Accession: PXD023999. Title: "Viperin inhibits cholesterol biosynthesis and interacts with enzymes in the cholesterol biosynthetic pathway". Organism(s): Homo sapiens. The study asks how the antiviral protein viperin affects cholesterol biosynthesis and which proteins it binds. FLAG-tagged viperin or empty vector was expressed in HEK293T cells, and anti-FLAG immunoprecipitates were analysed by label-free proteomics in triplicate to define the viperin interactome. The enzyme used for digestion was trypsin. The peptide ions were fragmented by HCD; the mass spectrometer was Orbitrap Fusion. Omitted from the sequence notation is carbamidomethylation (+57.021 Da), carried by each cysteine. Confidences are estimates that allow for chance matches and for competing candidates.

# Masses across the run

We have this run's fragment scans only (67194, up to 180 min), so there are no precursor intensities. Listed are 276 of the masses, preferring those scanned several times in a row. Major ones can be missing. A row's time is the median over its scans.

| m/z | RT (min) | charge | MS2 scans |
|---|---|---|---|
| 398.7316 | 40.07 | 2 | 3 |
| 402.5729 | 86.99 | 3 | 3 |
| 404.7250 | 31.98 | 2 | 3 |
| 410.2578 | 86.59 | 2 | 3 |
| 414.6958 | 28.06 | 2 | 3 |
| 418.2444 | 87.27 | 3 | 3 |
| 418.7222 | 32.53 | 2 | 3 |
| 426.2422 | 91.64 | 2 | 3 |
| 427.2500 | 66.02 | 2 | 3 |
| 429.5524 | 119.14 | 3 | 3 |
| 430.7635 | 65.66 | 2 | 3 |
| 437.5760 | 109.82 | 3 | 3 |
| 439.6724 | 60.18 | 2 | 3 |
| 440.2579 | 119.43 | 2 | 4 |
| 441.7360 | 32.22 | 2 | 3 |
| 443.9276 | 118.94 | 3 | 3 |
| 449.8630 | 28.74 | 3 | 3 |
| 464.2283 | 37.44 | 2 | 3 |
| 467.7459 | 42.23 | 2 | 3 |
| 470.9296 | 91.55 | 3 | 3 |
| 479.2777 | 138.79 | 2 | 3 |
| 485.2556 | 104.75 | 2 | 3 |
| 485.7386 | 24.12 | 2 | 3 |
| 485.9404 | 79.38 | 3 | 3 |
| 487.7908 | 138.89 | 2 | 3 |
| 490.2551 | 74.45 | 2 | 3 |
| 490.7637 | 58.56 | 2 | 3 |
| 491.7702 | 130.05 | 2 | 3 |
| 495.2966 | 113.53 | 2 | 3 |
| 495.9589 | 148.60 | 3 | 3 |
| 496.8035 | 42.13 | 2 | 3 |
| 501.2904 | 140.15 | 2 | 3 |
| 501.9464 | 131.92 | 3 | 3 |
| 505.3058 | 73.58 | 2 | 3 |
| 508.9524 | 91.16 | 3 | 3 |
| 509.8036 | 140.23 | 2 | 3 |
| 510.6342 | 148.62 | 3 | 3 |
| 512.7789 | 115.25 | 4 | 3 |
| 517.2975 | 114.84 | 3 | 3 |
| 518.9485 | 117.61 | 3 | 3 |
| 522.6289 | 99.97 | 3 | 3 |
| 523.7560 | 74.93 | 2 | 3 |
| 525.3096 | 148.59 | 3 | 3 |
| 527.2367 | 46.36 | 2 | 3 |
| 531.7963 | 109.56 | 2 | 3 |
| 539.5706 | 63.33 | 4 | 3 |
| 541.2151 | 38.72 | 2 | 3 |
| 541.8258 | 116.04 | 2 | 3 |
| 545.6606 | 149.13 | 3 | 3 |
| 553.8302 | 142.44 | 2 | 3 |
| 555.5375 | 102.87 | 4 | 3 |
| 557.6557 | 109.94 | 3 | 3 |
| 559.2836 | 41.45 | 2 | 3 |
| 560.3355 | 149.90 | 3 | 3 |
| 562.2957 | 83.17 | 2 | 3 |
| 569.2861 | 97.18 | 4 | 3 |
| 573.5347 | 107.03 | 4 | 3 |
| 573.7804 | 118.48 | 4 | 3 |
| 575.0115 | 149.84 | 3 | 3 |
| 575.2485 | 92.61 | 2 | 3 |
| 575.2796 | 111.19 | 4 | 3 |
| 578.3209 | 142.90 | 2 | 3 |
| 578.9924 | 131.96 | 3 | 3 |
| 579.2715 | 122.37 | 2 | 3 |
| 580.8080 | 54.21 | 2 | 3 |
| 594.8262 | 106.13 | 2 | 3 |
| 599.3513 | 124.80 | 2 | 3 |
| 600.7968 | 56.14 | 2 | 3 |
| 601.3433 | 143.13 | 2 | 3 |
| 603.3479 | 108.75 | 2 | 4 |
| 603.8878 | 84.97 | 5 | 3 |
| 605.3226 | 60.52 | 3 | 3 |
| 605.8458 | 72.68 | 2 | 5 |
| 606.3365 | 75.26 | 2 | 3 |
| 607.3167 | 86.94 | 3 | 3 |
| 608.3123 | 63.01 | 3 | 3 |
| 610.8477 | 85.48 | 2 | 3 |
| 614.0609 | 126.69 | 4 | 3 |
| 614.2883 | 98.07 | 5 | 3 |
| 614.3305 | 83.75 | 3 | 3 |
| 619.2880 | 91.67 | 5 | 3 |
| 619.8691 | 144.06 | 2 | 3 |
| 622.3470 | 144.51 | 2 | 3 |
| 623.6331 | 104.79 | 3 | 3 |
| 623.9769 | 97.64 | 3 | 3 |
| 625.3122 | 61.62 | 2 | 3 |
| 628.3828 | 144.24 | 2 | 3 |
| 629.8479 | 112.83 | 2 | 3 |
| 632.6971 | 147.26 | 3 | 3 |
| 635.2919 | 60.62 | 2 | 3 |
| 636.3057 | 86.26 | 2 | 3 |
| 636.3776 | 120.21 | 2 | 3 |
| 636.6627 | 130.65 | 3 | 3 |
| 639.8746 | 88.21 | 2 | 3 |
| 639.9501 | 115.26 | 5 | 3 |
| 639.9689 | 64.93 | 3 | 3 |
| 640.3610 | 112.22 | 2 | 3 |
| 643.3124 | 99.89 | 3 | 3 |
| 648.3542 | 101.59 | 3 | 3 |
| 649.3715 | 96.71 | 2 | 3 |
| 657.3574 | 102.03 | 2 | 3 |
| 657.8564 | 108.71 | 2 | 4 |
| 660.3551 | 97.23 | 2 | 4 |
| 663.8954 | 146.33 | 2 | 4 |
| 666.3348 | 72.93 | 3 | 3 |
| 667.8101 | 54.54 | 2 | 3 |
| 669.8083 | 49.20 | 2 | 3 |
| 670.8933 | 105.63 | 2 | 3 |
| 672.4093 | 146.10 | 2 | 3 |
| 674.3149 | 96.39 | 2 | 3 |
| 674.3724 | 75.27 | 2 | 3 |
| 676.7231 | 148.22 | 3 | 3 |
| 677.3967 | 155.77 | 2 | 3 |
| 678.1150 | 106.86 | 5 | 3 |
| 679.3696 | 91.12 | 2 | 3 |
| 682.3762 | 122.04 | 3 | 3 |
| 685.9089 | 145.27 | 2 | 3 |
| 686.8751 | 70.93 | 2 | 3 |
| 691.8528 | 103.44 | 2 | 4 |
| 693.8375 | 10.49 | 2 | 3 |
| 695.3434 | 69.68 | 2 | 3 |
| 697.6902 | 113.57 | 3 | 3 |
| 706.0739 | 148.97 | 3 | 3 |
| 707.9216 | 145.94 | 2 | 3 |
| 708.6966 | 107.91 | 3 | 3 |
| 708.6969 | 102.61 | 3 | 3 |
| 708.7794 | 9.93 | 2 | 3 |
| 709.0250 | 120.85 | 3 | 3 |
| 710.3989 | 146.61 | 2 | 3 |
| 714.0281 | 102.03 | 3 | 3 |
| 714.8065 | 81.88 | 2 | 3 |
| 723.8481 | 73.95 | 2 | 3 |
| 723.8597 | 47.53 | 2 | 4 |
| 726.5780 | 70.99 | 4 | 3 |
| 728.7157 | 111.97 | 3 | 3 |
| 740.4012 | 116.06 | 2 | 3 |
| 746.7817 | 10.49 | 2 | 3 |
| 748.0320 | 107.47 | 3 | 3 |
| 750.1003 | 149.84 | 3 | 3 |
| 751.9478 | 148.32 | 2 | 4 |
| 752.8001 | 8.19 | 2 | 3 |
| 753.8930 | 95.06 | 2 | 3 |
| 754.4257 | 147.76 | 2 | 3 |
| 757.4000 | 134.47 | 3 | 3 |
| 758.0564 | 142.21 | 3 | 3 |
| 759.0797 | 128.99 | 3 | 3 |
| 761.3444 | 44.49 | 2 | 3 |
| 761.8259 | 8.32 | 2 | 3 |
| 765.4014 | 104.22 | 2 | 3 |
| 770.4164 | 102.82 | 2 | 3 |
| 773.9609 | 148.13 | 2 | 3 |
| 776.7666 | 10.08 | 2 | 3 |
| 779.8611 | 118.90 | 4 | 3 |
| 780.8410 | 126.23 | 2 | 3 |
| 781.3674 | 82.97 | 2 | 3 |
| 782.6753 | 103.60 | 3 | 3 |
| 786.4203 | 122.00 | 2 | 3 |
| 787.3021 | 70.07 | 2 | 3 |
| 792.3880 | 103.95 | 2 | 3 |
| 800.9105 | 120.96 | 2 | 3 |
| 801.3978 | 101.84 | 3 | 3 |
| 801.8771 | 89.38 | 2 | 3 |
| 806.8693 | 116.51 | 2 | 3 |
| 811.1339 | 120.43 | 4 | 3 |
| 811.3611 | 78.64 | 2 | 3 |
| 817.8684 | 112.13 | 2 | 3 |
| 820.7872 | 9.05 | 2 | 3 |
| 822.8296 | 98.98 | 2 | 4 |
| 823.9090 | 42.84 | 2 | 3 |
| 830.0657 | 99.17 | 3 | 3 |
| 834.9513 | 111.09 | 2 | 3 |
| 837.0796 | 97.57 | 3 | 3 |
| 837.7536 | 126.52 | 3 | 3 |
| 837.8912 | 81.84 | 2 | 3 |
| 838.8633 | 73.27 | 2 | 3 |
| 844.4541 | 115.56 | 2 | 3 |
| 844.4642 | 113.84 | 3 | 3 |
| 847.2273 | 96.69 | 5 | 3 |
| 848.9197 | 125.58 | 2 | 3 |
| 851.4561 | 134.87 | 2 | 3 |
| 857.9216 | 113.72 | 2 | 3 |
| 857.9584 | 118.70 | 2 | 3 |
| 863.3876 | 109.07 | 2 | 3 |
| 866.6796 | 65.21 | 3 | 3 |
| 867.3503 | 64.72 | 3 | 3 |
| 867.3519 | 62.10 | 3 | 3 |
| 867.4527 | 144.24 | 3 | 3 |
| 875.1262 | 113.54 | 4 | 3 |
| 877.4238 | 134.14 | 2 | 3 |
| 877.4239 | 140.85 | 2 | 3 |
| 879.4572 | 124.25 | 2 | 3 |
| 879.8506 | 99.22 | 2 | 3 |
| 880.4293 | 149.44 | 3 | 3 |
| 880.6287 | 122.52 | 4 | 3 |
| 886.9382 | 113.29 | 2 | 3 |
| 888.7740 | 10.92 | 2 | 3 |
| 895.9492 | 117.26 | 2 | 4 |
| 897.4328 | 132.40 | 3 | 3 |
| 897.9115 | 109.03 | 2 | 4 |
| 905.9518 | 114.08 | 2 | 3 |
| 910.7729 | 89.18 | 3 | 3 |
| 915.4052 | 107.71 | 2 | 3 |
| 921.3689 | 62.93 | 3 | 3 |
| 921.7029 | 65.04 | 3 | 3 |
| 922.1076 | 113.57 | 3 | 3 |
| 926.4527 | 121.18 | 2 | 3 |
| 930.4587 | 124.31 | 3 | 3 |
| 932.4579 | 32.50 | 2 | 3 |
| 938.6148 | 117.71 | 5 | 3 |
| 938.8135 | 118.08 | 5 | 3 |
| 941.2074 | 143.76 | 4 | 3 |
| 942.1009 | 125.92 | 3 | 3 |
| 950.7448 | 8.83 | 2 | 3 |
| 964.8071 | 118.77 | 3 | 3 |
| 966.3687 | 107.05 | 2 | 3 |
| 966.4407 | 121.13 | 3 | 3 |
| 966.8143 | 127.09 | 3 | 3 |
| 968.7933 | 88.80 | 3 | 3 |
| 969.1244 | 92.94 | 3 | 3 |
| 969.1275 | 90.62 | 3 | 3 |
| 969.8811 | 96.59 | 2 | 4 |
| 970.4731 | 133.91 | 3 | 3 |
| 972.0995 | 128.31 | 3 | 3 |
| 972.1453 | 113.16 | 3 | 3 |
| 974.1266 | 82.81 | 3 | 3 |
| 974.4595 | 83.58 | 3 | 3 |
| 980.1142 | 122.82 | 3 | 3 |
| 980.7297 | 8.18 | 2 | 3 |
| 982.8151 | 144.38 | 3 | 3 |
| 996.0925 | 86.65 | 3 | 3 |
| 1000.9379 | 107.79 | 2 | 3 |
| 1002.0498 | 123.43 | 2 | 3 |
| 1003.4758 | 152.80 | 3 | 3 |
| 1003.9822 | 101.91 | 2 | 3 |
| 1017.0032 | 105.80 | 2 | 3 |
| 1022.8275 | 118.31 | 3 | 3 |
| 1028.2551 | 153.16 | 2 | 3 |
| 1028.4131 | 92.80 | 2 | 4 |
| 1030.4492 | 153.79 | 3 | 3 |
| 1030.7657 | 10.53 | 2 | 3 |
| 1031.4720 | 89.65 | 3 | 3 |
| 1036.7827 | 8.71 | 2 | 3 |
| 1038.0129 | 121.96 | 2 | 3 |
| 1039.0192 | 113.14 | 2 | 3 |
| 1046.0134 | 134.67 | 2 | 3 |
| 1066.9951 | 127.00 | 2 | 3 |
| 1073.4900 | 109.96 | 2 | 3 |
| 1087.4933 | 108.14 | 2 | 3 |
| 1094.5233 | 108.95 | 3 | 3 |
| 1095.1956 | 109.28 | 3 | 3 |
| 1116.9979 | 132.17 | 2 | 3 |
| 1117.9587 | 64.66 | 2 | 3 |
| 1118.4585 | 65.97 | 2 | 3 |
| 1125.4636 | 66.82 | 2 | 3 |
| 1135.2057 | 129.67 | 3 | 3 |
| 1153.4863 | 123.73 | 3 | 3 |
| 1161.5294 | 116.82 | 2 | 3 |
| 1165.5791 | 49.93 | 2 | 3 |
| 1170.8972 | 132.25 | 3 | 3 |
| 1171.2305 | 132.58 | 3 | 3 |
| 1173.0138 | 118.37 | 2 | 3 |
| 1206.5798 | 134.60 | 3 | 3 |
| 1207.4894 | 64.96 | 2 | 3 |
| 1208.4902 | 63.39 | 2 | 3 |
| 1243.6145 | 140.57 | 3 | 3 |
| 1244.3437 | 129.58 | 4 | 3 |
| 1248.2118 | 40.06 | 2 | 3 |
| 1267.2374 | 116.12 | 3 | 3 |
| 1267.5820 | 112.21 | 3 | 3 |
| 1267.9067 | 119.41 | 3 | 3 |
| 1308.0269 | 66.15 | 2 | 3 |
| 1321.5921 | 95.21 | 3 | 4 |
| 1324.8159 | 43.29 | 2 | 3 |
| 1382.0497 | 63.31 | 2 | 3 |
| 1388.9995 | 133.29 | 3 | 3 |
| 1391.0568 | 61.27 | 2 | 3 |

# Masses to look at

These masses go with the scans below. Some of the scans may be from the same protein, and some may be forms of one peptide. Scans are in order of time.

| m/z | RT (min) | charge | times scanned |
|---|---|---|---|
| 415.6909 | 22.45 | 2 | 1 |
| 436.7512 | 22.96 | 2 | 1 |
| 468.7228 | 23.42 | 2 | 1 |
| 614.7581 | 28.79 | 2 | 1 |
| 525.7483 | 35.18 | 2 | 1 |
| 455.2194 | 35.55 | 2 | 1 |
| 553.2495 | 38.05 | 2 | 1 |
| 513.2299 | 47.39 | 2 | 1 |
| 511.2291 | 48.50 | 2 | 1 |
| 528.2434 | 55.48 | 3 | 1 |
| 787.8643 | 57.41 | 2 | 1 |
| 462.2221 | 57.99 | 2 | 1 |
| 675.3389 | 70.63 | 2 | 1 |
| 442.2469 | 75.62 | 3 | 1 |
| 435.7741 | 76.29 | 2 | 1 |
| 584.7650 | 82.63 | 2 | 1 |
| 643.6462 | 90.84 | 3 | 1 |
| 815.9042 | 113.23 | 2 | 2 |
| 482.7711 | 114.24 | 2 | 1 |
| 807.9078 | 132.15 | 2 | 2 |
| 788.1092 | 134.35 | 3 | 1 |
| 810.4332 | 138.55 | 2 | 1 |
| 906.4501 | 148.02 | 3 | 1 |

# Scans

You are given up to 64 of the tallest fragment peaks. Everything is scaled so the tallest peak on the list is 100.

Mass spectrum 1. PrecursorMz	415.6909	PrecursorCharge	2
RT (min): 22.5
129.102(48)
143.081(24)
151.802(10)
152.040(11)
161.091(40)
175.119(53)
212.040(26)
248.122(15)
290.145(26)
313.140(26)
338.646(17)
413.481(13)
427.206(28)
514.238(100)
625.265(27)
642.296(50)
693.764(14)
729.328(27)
Fragment assignments: 175.119 y1 | 290.145 y2 | 427.206 y3 | 514.238 y4 | 642.296 y5 | 729.328 y6 | 625.265 y5-NH3 | 313.140 y5-NH3++ | 161.091 a2
Assignment: TSQSHDR (99%)

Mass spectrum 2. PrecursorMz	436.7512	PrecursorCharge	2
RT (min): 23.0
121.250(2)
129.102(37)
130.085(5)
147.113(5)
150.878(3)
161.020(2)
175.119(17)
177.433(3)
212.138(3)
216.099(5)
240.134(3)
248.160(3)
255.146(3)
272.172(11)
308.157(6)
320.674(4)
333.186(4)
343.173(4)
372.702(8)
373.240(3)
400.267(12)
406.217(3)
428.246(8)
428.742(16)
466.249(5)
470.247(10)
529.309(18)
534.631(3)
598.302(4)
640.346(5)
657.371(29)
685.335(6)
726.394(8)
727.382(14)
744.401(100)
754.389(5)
Fragment assignments: 175.119 y1 | 272.172 y2 | 400.267 y3 | 529.309 y4 | 657.371 y5 | 744.401 y6 | 372.702 y6++ | 255.146 y2-NH3 | 640.346 y5-NH3 | 320.674 y5-NH3++ | 726.394 y6-H2O | 216.099 int(SQ)
Assignment: KSQEKPR (99%)

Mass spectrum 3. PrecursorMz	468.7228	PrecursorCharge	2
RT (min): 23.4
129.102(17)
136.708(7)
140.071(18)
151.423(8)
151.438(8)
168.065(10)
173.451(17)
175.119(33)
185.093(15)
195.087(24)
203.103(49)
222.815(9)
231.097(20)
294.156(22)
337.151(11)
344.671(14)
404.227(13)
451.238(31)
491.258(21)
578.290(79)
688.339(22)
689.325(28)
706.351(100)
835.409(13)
Fragment assignments: 175.119 y1 | 404.227 y3 | 491.258 y4 | 578.290 y5 | 706.351 y6 | 231.097 b2 | 688.339 y6-H2O | 689.325 y6-NH3 | 344.671 y6-H2O++ | 203.103 a2
Assignment: TEQSSQTR (99%)

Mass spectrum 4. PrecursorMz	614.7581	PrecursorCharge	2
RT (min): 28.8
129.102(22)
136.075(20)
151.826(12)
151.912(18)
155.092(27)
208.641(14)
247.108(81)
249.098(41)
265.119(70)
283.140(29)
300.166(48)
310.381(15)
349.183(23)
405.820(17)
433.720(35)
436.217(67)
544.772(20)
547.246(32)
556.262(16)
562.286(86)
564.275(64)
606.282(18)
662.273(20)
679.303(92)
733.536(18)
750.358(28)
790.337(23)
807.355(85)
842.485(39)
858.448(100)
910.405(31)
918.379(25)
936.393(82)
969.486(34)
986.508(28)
Fragment assignments: 349.183 y3 | 436.217 y4 | 564.275 y5 | 679.303 y6 | 807.355 y7 | 936.393 y8 | 547.246 y5-NH3 | 662.273 y6-NH3 | 790.337 y7-NH3 | 265.119 a2 | 136.075 imm(Y)
Assignment: EYEQDQSSSR (99%)

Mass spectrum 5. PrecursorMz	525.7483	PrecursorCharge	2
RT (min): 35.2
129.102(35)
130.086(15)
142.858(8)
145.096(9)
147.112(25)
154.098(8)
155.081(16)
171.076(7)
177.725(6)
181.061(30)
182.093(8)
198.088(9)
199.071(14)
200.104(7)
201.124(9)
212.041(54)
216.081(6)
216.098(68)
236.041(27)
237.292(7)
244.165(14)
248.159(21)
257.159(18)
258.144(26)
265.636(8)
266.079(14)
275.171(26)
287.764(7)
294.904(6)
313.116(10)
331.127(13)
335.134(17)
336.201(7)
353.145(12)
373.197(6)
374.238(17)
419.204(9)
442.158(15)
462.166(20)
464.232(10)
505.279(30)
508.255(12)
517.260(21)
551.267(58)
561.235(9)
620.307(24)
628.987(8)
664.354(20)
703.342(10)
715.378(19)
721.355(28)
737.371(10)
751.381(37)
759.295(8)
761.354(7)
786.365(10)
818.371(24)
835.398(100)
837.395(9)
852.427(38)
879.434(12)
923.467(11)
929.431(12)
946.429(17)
Fragment assignments: 147.112 y1 | 275.171 y2 | 374.238 y3 | 505.279 y4 | 620.307 y5 | 721.355 y6 | 835.398 y7 | 216.098 b2 | 129.102 y1-H2O | 130.086 y1-NH3 | 257.159 y2-H2O | 258.144 y2-NH3 | 703.342 y6-H2O | 818.371 y7-NH3 | 946.429 y8-NH3 | 198.088 b2-H2O | 199.071 b2-NH3 | 313.116 b3-NH3 | 759.295 b7-NH3 | 331.127 int(NTD) | 462.166 int(NTDM)
Assignment: SQNTDMVQK (99%)
Looks chimeric with: QATSISSETK, charge 2, m/z 526.27; its peaks: 200.104 b2 | 248.159 y2 | 464.232 y4 | 551.267 y5 | 664.354 y6 | 751.381 y7 | 852.427 y8 | 923.467 y9

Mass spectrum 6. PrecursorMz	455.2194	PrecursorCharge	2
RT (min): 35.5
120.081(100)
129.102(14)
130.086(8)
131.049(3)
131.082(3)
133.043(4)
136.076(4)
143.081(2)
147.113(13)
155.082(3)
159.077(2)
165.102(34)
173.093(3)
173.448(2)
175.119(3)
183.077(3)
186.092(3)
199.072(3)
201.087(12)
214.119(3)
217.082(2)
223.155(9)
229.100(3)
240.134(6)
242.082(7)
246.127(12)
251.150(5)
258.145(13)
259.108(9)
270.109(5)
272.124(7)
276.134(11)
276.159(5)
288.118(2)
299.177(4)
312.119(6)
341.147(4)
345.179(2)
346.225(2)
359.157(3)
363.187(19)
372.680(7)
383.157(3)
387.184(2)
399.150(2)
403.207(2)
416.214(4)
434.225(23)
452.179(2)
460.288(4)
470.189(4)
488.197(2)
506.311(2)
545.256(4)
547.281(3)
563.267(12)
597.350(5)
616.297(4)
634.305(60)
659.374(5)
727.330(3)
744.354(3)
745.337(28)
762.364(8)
Fragment assignments: 147.113 y1 | 276.159 y2 | 363.187 y3 | 434.225 y4 | 563.267 y5 | 634.305 y6 | 762.364 y7 | 276.134 b2 | 129.102 y1-H2O | 130.086 y1-NH3 | 258.145 y2-H2O | 345.179 y3-H2O | 416.214 y4-H2O | 545.256 y5-H2O | 616.297 y6-H2O | 744.354 y7-H2O | 745.337 y7-NH3 | 372.680 y7-H2O++ | 259.108 b2-NH3 | 131.082 int(AS-CO) | 159.077 int(AS) | 173.093 int(AE-CO) | 183.077 int(AE-H2O) | 199.072 int(SE-H2O) | 201.087 int(AE) | 217.082 int(SE) | 270.109 int(EAS-H2O) | 272.124 int(AEA) | 288.118 int(EAS) | 359.157 int(AEAS) | 120.081 imm(F)
Assignment: FQAEASEK (99%)

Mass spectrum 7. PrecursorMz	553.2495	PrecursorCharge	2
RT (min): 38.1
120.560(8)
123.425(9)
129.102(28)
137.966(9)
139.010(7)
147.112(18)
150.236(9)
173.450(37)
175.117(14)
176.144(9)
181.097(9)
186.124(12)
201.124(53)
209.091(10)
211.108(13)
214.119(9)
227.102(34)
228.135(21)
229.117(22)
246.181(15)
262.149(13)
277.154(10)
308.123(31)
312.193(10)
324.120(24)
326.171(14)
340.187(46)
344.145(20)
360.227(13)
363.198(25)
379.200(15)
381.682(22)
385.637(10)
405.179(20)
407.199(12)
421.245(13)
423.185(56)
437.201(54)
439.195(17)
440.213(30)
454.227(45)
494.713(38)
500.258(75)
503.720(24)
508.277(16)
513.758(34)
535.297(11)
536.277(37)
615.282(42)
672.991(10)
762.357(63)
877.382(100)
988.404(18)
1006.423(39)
Fragment assignments: 175.117 y1 | 262.149 y2 | 363.198 y3 | 500.258 y4 | 615.282 y5 | 762.357 y6 | 381.682 y6++ | 877.382 y7 | 439.195 y7++ | 1006.423 y8 | 503.720 y8++ | 229.117 b2 | 344.145 b3 | 988.404 y8-H2O | 494.713 y8-H2O++ | 211.108 b2-H2O | 201.124 a2
Assignment: VEDFDHTSR (99%)

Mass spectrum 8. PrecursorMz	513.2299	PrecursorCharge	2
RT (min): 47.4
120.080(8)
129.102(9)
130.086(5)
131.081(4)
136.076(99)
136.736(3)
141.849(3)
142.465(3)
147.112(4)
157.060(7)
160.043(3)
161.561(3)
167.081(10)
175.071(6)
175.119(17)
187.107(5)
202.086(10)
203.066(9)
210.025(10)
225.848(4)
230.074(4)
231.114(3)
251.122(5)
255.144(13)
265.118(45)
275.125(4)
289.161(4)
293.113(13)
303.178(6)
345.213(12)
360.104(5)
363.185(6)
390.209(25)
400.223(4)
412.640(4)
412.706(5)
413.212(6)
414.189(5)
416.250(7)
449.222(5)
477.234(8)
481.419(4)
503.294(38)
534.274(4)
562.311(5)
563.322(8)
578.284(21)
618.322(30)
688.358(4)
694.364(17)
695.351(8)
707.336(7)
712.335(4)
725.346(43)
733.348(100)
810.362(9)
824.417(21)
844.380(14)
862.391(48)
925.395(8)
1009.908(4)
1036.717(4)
Fragment assignments: 175.119 y1 | 289.161 y2 | 390.209 y3 | 503.294 y4 | 618.322 y5 | 733.348 y6 | 862.391 y7 | 293.113 b2 | 844.380 y7-H2O | 265.118 a2 | 360.104 int(EDD) | 136.076 imm(Y)
Assignment: YEDDITNR (99%)
Looks chimeric with: SDVFTNSEK, charge 2, m/z 513.74; its peaks: 147.112 y1 | 203.066 b2 | 363.185 y3 | 477.234 y4 | 725.346 y6 | 824.417 y7

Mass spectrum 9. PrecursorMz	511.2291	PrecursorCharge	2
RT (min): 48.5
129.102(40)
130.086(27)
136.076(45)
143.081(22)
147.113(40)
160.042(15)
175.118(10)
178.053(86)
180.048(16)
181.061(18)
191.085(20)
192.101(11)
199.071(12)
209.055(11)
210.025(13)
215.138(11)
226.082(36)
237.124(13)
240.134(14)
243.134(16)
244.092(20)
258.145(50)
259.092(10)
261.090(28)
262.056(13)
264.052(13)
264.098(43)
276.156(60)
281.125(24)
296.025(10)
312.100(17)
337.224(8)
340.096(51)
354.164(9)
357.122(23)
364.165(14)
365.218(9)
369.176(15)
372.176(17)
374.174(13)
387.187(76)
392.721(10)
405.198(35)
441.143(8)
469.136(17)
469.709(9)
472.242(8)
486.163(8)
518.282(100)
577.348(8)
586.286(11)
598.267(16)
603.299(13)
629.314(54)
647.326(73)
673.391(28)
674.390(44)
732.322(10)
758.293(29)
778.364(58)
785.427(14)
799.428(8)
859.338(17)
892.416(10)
Fragment assignments: 147.113 y1 | 276.156 y2 | 405.198 y3 | 518.282 y4 | 647.326 y5 | 778.364 y6 | 892.416 y7 | 244.092 b2 | 129.102 y1-H2O | 130.086 y1-NH3 | 258.145 y2-H2O | 387.187 y3-H2O | 629.314 y5-H2O | 226.082 b2-H2O | 357.122 b3-H2O | 486.163 b4-H2O | 215.138 int(EL-CO) | 243.134 int(EL) | 259.092 int(EE) | 261.090 int(ME) | 354.164 int(ELE-H2O) | 372.176 int(ELE) | 374.174 int(MEL)
Assignment: ENMELEEK (99%)

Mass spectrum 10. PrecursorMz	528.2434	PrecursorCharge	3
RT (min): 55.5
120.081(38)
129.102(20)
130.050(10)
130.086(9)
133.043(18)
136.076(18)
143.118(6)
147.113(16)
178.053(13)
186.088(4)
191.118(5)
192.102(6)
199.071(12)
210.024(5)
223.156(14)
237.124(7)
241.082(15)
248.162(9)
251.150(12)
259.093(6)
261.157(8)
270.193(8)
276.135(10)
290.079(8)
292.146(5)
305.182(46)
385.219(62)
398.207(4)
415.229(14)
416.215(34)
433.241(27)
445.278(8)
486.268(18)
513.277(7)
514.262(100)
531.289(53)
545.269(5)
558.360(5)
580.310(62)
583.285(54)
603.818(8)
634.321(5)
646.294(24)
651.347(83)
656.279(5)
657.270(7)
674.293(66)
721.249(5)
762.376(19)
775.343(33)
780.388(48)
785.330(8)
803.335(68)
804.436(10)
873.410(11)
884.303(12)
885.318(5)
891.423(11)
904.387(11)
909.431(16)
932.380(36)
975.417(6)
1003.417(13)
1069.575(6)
Fragment assignments: 147.113 y1 | 248.162 y2 | 305.182 y3 | 433.241 y4 | 580.310 y5 | 651.347 y6 | 780.388 y7 | 909.431 y8 | 657.270 y11++ | 270.193 b2 | 385.219 b3 | 514.262 b4 | 674.293 b5 | 803.335 b6 | 932.380 b7 | 1003.417 b8 | 129.102 y1-H2O | 130.086 y1-NH3 | 415.229 y4-H2O | 416.215 y4-NH3 | 634.321 y6-NH3 | 762.376 y7-H2O | 891.423 y8-H2O | 656.279 b5-H2O | 785.330 b6-H2O | 486.268 a4 | 646.294 a5 | 775.343 a6 | 904.387 a7 | 975.417 a8 | 186.088 int(QG) | 241.082 int(EE-H2O) | 259.093 int(EE) | 276.135 int(FQ) | 290.079 int(EC) | 120.081 imm(F) | 133.043 imm(C(cam))
Assignment: RLDECEEAFQGTK (99%)

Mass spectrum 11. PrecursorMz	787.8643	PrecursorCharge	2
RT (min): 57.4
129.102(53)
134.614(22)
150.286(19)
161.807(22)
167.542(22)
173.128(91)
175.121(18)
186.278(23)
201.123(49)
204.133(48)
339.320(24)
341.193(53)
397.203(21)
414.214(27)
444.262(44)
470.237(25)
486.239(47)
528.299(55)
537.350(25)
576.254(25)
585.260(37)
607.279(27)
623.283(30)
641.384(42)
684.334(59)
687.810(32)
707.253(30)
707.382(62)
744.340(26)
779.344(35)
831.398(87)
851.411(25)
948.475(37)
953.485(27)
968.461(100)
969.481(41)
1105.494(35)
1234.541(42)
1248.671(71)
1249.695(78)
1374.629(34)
Fragment assignments: 204.133 y2 | 341.193 y3 | 470.237 y4 | 585.260 y5 | 684.334 y6 | 831.398 y7 | 968.461 y8 | 623.283 y10++ | 1374.629 y11 | 687.810 y11++ | 201.123 b2 | 607.279 b5 | 744.340 b6 | 1105.494 b9 | 1234.541 b10 | 129.102 y1-H2O | 173.128 a2 | 779.344 parent-NH3++
Assignment: SLENYHFVDEHGK (99%)

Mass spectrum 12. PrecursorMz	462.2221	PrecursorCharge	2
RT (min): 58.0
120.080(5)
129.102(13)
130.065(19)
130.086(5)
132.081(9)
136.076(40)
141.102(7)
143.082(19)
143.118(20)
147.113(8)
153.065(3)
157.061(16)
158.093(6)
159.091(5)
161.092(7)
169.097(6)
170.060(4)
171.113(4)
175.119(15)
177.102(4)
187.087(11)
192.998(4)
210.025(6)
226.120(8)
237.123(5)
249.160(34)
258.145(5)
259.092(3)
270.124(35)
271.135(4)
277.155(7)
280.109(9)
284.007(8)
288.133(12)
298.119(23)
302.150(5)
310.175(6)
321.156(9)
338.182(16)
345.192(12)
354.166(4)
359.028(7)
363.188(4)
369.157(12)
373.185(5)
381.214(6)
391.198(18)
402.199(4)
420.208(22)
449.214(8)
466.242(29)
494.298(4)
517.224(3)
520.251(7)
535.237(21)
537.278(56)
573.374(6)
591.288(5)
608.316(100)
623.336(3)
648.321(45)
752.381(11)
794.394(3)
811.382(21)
Fragment assignments: 175.119 y1 | 338.182 y2 | 466.242 y3 | 537.278 y4 | 608.316 y5 | 794.394 y6 | 158.093 y1-NH3 | 321.156 y2-NH3 | 449.214 y3-NH3 | 520.251 y4-NH3 | 591.288 y5-NH3 | 298.119 b2-H2O | 369.157 b3-H2O | 288.133 a2 | 143.082 int(AA) | 136.076 imm(Y) | 159.091 imm(W)
Assignment: EWAAQYR (99%)

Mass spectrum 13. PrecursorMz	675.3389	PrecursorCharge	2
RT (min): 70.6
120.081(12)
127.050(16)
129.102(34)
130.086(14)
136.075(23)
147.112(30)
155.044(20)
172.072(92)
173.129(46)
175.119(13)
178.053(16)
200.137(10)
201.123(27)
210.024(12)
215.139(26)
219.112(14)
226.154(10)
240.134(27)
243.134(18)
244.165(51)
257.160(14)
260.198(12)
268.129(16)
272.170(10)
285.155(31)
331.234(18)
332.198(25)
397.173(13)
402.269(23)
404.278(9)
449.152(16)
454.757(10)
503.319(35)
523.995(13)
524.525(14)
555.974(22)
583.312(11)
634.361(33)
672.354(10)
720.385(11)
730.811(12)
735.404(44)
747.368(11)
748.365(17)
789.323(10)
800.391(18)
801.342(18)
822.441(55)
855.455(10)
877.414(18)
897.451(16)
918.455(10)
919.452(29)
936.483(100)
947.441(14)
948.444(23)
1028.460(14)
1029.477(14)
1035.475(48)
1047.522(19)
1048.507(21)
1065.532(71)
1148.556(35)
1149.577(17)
Fragment assignments: 147.112 y1 | 260.198 y2 | 331.234 y3 | 402.269 y4 | 503.319 y5 | 634.361 y6 | 735.404 y7 | 822.441 y8 | 936.483 y9 | 1065.532 y10 | 172.072 b2 | 285.155 b3 | 129.102 y1-H2O | 130.086 y1-NH3 | 919.452 y9-NH3 | 1047.522 y10-H2O | 1048.507 y10-NH3 | 155.044 b2-NH3 | 268.129 b3-NH3 | 397.173 b4-NH3 | 257.160 a3 | 215.139 int(LE-CO) | 243.134 int(LE)
Assignment: GNLENSTMTAAIK (99%)

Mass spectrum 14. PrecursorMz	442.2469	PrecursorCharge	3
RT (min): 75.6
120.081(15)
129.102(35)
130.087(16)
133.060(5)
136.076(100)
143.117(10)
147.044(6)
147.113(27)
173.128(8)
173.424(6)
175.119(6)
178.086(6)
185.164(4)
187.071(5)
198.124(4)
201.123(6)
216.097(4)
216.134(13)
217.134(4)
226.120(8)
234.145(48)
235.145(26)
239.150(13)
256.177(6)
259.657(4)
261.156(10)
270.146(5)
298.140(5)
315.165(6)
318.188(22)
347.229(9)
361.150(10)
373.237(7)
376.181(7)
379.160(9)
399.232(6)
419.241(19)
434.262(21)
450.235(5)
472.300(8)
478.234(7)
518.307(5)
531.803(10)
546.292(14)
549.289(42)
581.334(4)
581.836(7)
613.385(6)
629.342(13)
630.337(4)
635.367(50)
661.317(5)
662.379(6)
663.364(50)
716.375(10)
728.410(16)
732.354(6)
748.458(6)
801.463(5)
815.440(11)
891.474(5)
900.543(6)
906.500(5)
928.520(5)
Fragment assignments: 147.113 y1 | 234.145 y2 | 347.229 y3 | 434.262 y4 | 549.289 y5 | 662.379 y6 | 906.500 y8 | 531.803 y9++ | 581.334 y10++ | 419.241 b3 | 663.364 b5 | 891.474 b7 | 546.292 b9++ | 129.102 y1-H2O | 130.087 y1-NH3 | 216.134 y2-H2O | 235.145 a2 | 635.367 a5 | 173.128 int(SI-CO) | 201.123 int(SI) | 256.177 int(VR) | 120.081 imm(F) | 136.076 imm(Y)
Assignment: YVRPFLN(deam)SISK (99%)

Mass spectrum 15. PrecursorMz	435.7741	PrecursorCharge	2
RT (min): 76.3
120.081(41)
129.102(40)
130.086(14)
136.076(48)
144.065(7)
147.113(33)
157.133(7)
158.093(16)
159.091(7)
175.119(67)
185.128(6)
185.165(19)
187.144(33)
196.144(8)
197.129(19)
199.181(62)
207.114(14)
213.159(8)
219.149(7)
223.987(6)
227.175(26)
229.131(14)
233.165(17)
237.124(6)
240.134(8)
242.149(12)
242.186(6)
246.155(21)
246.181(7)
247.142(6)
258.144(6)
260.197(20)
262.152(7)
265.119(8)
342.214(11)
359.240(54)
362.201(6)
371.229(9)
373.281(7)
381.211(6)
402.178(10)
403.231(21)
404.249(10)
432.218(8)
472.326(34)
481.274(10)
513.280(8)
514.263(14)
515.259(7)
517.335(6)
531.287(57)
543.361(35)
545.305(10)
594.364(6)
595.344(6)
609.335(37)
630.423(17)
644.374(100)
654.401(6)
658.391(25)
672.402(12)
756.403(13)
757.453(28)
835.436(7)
Fragment assignments: 175.119 y1 | 403.231 y3 | 531.287 y4 | 644.374 y5 | 757.453 y6 | 227.175 b2 | 158.093 y1-NH3 | 513.280 y4-H2O | 514.263 y4-NH3 | 199.181 a2
Assignment: LLIQVER (98%)

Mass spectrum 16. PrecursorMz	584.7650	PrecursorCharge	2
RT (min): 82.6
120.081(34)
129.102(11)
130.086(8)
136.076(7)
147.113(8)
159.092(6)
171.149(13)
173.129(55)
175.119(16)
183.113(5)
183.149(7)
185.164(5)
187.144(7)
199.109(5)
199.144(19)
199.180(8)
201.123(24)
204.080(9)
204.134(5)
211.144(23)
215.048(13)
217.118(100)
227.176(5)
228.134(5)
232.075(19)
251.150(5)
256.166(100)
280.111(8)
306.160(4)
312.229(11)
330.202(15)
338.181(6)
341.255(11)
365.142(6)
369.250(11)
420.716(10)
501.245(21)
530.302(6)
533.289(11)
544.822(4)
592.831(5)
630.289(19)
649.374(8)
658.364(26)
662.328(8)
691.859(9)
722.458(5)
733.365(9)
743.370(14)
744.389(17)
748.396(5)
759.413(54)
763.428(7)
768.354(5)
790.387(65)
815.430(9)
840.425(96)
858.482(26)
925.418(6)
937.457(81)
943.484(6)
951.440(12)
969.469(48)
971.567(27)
Fragment assignments: 175.119 y1 | 306.160 y2 | 533.289 y4 | 662.328 y5 | 733.365 y6 | 790.387 y7 | 937.457 y8 | 232.075 b2 | 204.080 a2 | 120.081 imm(F)
Assignment: ACFGAENLMR (99%)
Looks chimeric with: TVEPLEYYR, charge 2, m/z 585.30; its peaks: 201.123 b2 | 338.181 y2 | 501.245 y3 | 630.289 y4 | 743.370 y5 | 840.425 y6 | 969.469 y7

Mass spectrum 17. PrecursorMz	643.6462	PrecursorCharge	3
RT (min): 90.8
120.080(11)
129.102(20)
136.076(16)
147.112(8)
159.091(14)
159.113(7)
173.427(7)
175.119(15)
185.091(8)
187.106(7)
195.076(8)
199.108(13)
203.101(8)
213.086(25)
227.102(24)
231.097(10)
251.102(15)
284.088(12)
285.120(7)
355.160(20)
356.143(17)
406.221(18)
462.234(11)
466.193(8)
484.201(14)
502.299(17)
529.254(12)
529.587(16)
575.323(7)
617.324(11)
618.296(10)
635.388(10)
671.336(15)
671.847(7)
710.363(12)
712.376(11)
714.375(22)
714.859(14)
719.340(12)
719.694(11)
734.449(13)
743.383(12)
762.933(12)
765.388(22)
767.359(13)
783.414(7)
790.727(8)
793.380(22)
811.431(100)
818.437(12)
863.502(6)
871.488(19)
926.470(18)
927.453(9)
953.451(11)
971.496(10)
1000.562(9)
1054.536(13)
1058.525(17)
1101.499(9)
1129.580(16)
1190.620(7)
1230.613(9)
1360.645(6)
Fragment assignments: 147.112 y1 | 462.234 y3 | 575.323 y4 | 712.376 y5 | 783.414 y6 | 971.496 y8 | 1058.525 y9 | 1230.613 y11 | 793.380 y14++ | 529.254 y14+++ | 231.097 b2 | 129.102 y1-H2O | 213.086 b2-H2O | 203.101 a2 | 356.143 int(PEE) | 159.091 imm(W) | 529.587 y14+++ isotope
Assignment: ETIPEETASSTAHLWEK (99%)
Looks chimeric with: EGDVTSGMVKDPPDVLDR, charge 3, m/z 643.98; its peaks: 175.119 y1 | 502.299 y4 | 617.324 y5 | 714.375 y6 | 811.431 y7

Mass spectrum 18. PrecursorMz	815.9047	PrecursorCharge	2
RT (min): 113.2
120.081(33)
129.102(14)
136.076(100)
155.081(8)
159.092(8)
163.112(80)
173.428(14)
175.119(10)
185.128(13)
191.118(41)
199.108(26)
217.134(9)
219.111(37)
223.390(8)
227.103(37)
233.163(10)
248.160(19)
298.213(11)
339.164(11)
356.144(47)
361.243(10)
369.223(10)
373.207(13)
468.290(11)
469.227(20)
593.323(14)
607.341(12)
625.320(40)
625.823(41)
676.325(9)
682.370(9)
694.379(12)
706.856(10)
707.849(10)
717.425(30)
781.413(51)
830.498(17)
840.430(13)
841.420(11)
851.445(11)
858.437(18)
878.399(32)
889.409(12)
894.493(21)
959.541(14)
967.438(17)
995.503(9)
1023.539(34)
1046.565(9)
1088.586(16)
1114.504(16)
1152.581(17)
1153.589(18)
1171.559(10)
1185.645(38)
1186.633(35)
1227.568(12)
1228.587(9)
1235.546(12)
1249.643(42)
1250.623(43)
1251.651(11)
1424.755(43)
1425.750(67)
Fragment assignments: 248.160 y2 | 361.243 y3 | 607.341 y5 | 694.379 y6 | 781.413 y7 | 894.493 y8 | 1023.539 y9 | 1152.581 y10 | 1249.643 y11 | 625.320 y11++ | 706.856 y12++ | 219.111 b2 | 129.102 y1-H2O | 830.498 y8-CH4SO | 959.541 y9-CH4SO | 1088.586 y10-CH4SO | 593.323 y11-CH4SO++ | 191.118 a2 | 356.144 int(PEE) | 469.227 int(PEEI) | 120.081 imm(F) | 136.076 imm(Y) | 625.823 y11++ isotope | 1153.589 y10 isotope
Assignment: AFYPEEISSM(ox)VLTK (99%)

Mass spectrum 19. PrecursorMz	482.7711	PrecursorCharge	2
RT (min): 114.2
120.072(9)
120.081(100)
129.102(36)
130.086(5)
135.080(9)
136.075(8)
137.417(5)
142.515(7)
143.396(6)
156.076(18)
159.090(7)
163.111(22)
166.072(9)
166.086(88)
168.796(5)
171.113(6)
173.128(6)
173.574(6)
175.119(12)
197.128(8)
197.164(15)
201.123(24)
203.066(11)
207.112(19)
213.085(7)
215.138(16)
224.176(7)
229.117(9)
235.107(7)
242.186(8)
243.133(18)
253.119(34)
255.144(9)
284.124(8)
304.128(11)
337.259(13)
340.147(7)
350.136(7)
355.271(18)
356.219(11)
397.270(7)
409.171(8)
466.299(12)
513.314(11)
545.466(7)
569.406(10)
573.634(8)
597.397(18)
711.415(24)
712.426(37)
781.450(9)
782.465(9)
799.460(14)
Fragment assignments: 166.086 y1 | 253.119 y2 | 242.186 b2 | 355.271 b3 | 597.397 b5 | 712.426 b6 | 799.460 b7 | 235.107 y2-H2O | 350.136 y3-H2O | 224.176 b2-H2O | 337.259 b3-H2O | 466.299 b4-H2O | 781.450 b7-H2O | 569.406 a5 | 201.123 int(LD-CO) | 203.066 int(DS) | 215.138 int(LE-CO) | 229.117 int(LD) | 243.133 int(LE) | 356.219 int(LLE) | 120.081 imm(F)
Assignment: KLLELDSF (98%)

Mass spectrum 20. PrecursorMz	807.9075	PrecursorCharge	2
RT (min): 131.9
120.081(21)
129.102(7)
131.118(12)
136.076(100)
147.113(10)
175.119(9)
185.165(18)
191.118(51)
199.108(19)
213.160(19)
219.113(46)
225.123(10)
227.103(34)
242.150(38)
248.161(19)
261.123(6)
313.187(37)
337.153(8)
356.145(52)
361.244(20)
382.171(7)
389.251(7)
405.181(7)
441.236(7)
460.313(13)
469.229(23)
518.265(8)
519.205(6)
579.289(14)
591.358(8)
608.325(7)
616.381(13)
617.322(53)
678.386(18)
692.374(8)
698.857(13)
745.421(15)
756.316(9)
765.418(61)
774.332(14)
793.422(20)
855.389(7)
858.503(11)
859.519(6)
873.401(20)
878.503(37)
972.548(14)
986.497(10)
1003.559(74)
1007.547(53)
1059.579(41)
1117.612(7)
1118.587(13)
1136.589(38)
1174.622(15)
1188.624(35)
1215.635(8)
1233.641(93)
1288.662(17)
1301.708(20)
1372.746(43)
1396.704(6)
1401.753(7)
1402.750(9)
Against scan 18, the neutral mass is about 15.99 Da lighter. Shared peaks include scan 18's b2, y2 and y3. Shifted by that mass: scan 18's y5 to 591.358, y6 to 678.386, y7 to 765.418, y8 to 878.503, y9 to 1007.547.
Fragment assignments: 147.113 y1 | 248.161 y2 | 361.244 y3 | 460.313 y4 | 591.358 y5 | 678.386 y6 | 765.418 y7 | 878.503 y8 | 1007.547 y9 | 1136.589 y10 | 1233.641 y11 | 617.322 y11++ | 1396.704 y12 | 698.857 y12++ | 219.113 b2 | 129.102 y1-H2O | 1118.587 y10-H2O | 1215.635 y11-H2O | 191.118 a2 | 199.108 int(PE-CO) | 227.103 int(PE) | 261.123 int(YP) | 356.145 int(PEE) | 405.181 int(SSMV) | 469.229 int(PEEI) | 120.081 imm(F) | 136.076 imm(Y)
Assignment: AFYPEEISSMVLTK (99%)
Looks chimeric with: LVINGNPITIFQER, charge 2, m/z 807.45; its peaks: 175.119 y1 | 213.160 b2 | 579.289 y4 | 692.374 y5 | 793.422 y6 | 1003.559 y8 | 1174.622 y10 | 1288.662 y11 | 1401.753 y12

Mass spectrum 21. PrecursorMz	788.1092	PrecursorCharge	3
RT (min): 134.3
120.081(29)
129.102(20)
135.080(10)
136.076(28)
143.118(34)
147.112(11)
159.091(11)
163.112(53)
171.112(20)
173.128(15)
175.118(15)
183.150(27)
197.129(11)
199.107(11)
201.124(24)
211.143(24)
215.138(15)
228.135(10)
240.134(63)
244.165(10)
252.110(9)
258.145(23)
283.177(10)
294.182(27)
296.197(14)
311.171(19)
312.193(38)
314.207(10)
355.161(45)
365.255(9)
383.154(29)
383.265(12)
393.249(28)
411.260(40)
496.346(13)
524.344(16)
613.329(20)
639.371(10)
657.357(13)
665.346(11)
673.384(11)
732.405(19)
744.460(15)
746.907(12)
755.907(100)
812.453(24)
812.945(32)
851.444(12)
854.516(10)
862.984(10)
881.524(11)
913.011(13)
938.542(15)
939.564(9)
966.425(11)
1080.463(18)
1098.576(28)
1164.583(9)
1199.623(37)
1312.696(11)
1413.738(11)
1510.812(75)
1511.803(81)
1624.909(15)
Fragment assignments: 175.118 y1 | 744.460 y6 | 881.524 y7 | 938.542 y8 | 1098.576 y9 | 1199.623 y10 | 1312.696 y11 | 1413.738 y12 | 1510.812 y13 | 755.907 y13++ | 812.453 y14++ | 171.112 b2 | 258.145 b3 | 746.907 y13-H2O++ | 240.134 b3-H2O | 311.171 b4-H2O | 851.444 b17-H2O++ | 143.118 a2 | 294.182 int(PLT-H2O) | 296.197 int(LTV-H2O) | 312.193 int(PLT) | 314.207 int(LTV) | 411.260 int(PLTV) | 524.344 int(PLTVL) | 1511.803 y13 isotope
Assignment: GLSAPLTVLPTITCGHTIEILR (99%)

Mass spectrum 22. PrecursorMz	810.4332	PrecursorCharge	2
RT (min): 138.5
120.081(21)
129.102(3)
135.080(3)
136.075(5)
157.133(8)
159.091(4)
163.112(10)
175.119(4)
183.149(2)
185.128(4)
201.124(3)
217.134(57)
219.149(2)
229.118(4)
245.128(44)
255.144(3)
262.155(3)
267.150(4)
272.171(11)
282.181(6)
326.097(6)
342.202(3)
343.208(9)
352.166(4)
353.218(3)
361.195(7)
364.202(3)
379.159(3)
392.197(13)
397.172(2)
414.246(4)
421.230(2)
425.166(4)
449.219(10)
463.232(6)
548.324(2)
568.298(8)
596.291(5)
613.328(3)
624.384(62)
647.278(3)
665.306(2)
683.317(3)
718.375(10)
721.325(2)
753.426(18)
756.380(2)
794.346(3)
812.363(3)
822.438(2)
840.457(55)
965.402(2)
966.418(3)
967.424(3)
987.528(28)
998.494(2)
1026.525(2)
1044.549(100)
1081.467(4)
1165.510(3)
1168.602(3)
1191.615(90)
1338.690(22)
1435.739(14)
Fragment assignments: 175.119 y1 | 272.171 y2 | 343.208 y3 | 414.246 y4 | 624.384 y6 | 753.426 y7 | 840.457 y8 | 987.528 y9 | 1044.549 y10 | 1191.615 y11 | 1338.690 y12 | 1435.739 y13 | 718.375 y13++ | 185.128 b2 | 282.181 b3 | 255.144 y2-NH3 | 822.438 y8-H2O | 1026.525 y10-H2O | 157.133 a2 | 217.134 int(PF-CO) | 245.128 int(PF) | 352.166 int(FFG) | 353.218 int(PLAA) | 392.197 int(PFF) | 449.219 int(PFFG) | 596.291 int(PFFGF) | 683.317 int(PFFGFS) | 120.081 imm(F)
Assignment: ALPFFGFSEPLAAPR (99%)

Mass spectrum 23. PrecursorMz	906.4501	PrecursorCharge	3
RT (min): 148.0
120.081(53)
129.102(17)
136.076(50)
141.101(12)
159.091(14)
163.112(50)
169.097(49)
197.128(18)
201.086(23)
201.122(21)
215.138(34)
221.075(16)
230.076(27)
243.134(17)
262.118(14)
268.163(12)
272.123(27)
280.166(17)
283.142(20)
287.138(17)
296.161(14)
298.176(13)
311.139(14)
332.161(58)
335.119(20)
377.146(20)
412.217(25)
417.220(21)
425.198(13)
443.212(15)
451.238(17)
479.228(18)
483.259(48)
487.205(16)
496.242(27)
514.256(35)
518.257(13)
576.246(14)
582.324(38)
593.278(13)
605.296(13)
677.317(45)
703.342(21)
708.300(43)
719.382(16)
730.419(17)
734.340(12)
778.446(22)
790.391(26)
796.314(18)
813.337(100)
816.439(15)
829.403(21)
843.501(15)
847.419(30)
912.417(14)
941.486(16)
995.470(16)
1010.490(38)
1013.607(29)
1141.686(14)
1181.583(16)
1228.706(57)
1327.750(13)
Fragment assignments: 221.075 y2 | 335.119 y3 | 813.337 y7 | 912.417 y8 | 243.134 b2 | 443.212 b4 | 514.256 b5 | 677.317 b6 | 790.391 b7 | 847.419 b8 | 1010.490 b9 | 796.314 y7-NH3 | 296.161 b3-H2O | 425.198 b4-H2O | 496.242 b5-H2O | 829.403 b8-H2O | 215.138 a2 | 268.163 int(VPA) | 272.123 int(AEA) | 280.166 int(PVT-H2O) | 298.176 int(PVT) | 332.161 int(PAY) | 377.146 int(FND) | 412.217 int(PVTN) | 479.228 int(PAYF) | 483.259 int(PVTNA) | 582.324 int(PVTNAV) | 708.300 int(PAYFND) | 120.081 imm(F) | 136.076 imm(Y)
Assignment: EIAEAYLGYPVTNAVITVPAYFNDS (90%)

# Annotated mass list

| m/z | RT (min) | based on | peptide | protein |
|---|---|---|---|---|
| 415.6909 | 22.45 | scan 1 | TSQSHDR | ZC3H13 |
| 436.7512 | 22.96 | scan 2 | KSQEKPR | DARS1 |
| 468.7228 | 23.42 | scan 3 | TEQSSQTR | OTUD4 |
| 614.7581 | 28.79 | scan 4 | EYEQDQSSSR | ZC3H13 |
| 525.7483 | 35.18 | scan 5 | SQNTDMVQK | CLINT1 |
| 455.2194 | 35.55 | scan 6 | FQAEASEK | MAGED2 |
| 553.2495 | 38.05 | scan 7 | VEDFDHTSR | OTUD4 |
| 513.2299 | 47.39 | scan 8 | YEDDITNR | VPS13A |
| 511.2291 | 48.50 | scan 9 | ENMELEEK | SMARCA5 |
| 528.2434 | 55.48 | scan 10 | RLDECEEAFQGTK | PSME3 |
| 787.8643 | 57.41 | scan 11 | SLENYHFVDEHGK | CLINT1 |
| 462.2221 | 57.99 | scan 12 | EWAAQYR | MAGED2 |
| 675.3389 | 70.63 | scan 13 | GNLENSTMTAAIK | VPS13A |
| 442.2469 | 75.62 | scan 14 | YVRPFLN(deam)SISK | PSMD11 |
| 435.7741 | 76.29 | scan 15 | LLIQVER | VPS13A |
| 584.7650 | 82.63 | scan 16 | ACFGAENLMR | GNL3L |
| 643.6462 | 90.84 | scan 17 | ETIPEETASSTAHLWEK | VPS13A |
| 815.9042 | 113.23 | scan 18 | AFYPEEISSM(ox)VLTK | HSPA1A (or a close relative) |
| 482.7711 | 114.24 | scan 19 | KLLELDSF | PSME3 |
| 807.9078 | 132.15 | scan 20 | AFYPEEISSMVLTK | HSPA1A (or a close relative) |
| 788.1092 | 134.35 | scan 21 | GLSAPLTVLPTITCGHTIEILR | CBS |
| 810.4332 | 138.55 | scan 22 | ALPFFGFSEPLAAPR | UBA1 |
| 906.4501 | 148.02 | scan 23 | EIAEAYLGYPVTNAVITVPAYFNDS | HSPA1A |

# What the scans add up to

- Scans 1 and 4: 2 peptides of Zinc finger CCCH domain-containing protein 13 (ZC3H13, Q5T200). These scans cover residues 406-412 and 435-444 of its 1668 residues.
- Scans 3 and 7: 2 peptides of OTU domain-containing protein 4 (OTUD4, Q01804). These scans cover residues 427-435 and 937-944 of its 1114 residues.
- Scans 5 and 11: 2 peptides of Clathrin interactor 1 (CLINT1, Q14677). These scans cover residues 110-122 and 459-467 of its 625 residues.
- Scans 6 and 12: 2 peptides of Melanoma-associated antigen D2 (MAGED2, Q9UNF1). These scans cover residues 14-21 and 470-476 of its 606 residues.
- Scans 8, 13, 15 and 17: 4 peptides of Intermembrane lipid transfer protein VPS13A (VPS13A, Q96RL7). These scans cover residues 162-169, 1589-1601, 1673-1689 and 2355-2361 of its 3174 residues.
- Scans 10 and 19: 2 peptides of Proteasome activator complex subunit 3 (PSME3, P61289). These scans cover residues 37-44 and 88-100 of its 254 residues.
- Scans 18, 20 and 23: 2 peptides of Heat shock 70 kDa protein 1A (HSPA1A, P0DMV8). These scans cover residues 113-126 and 129-153 of its 641 residues. 1 of the peptides could also come from a close relative.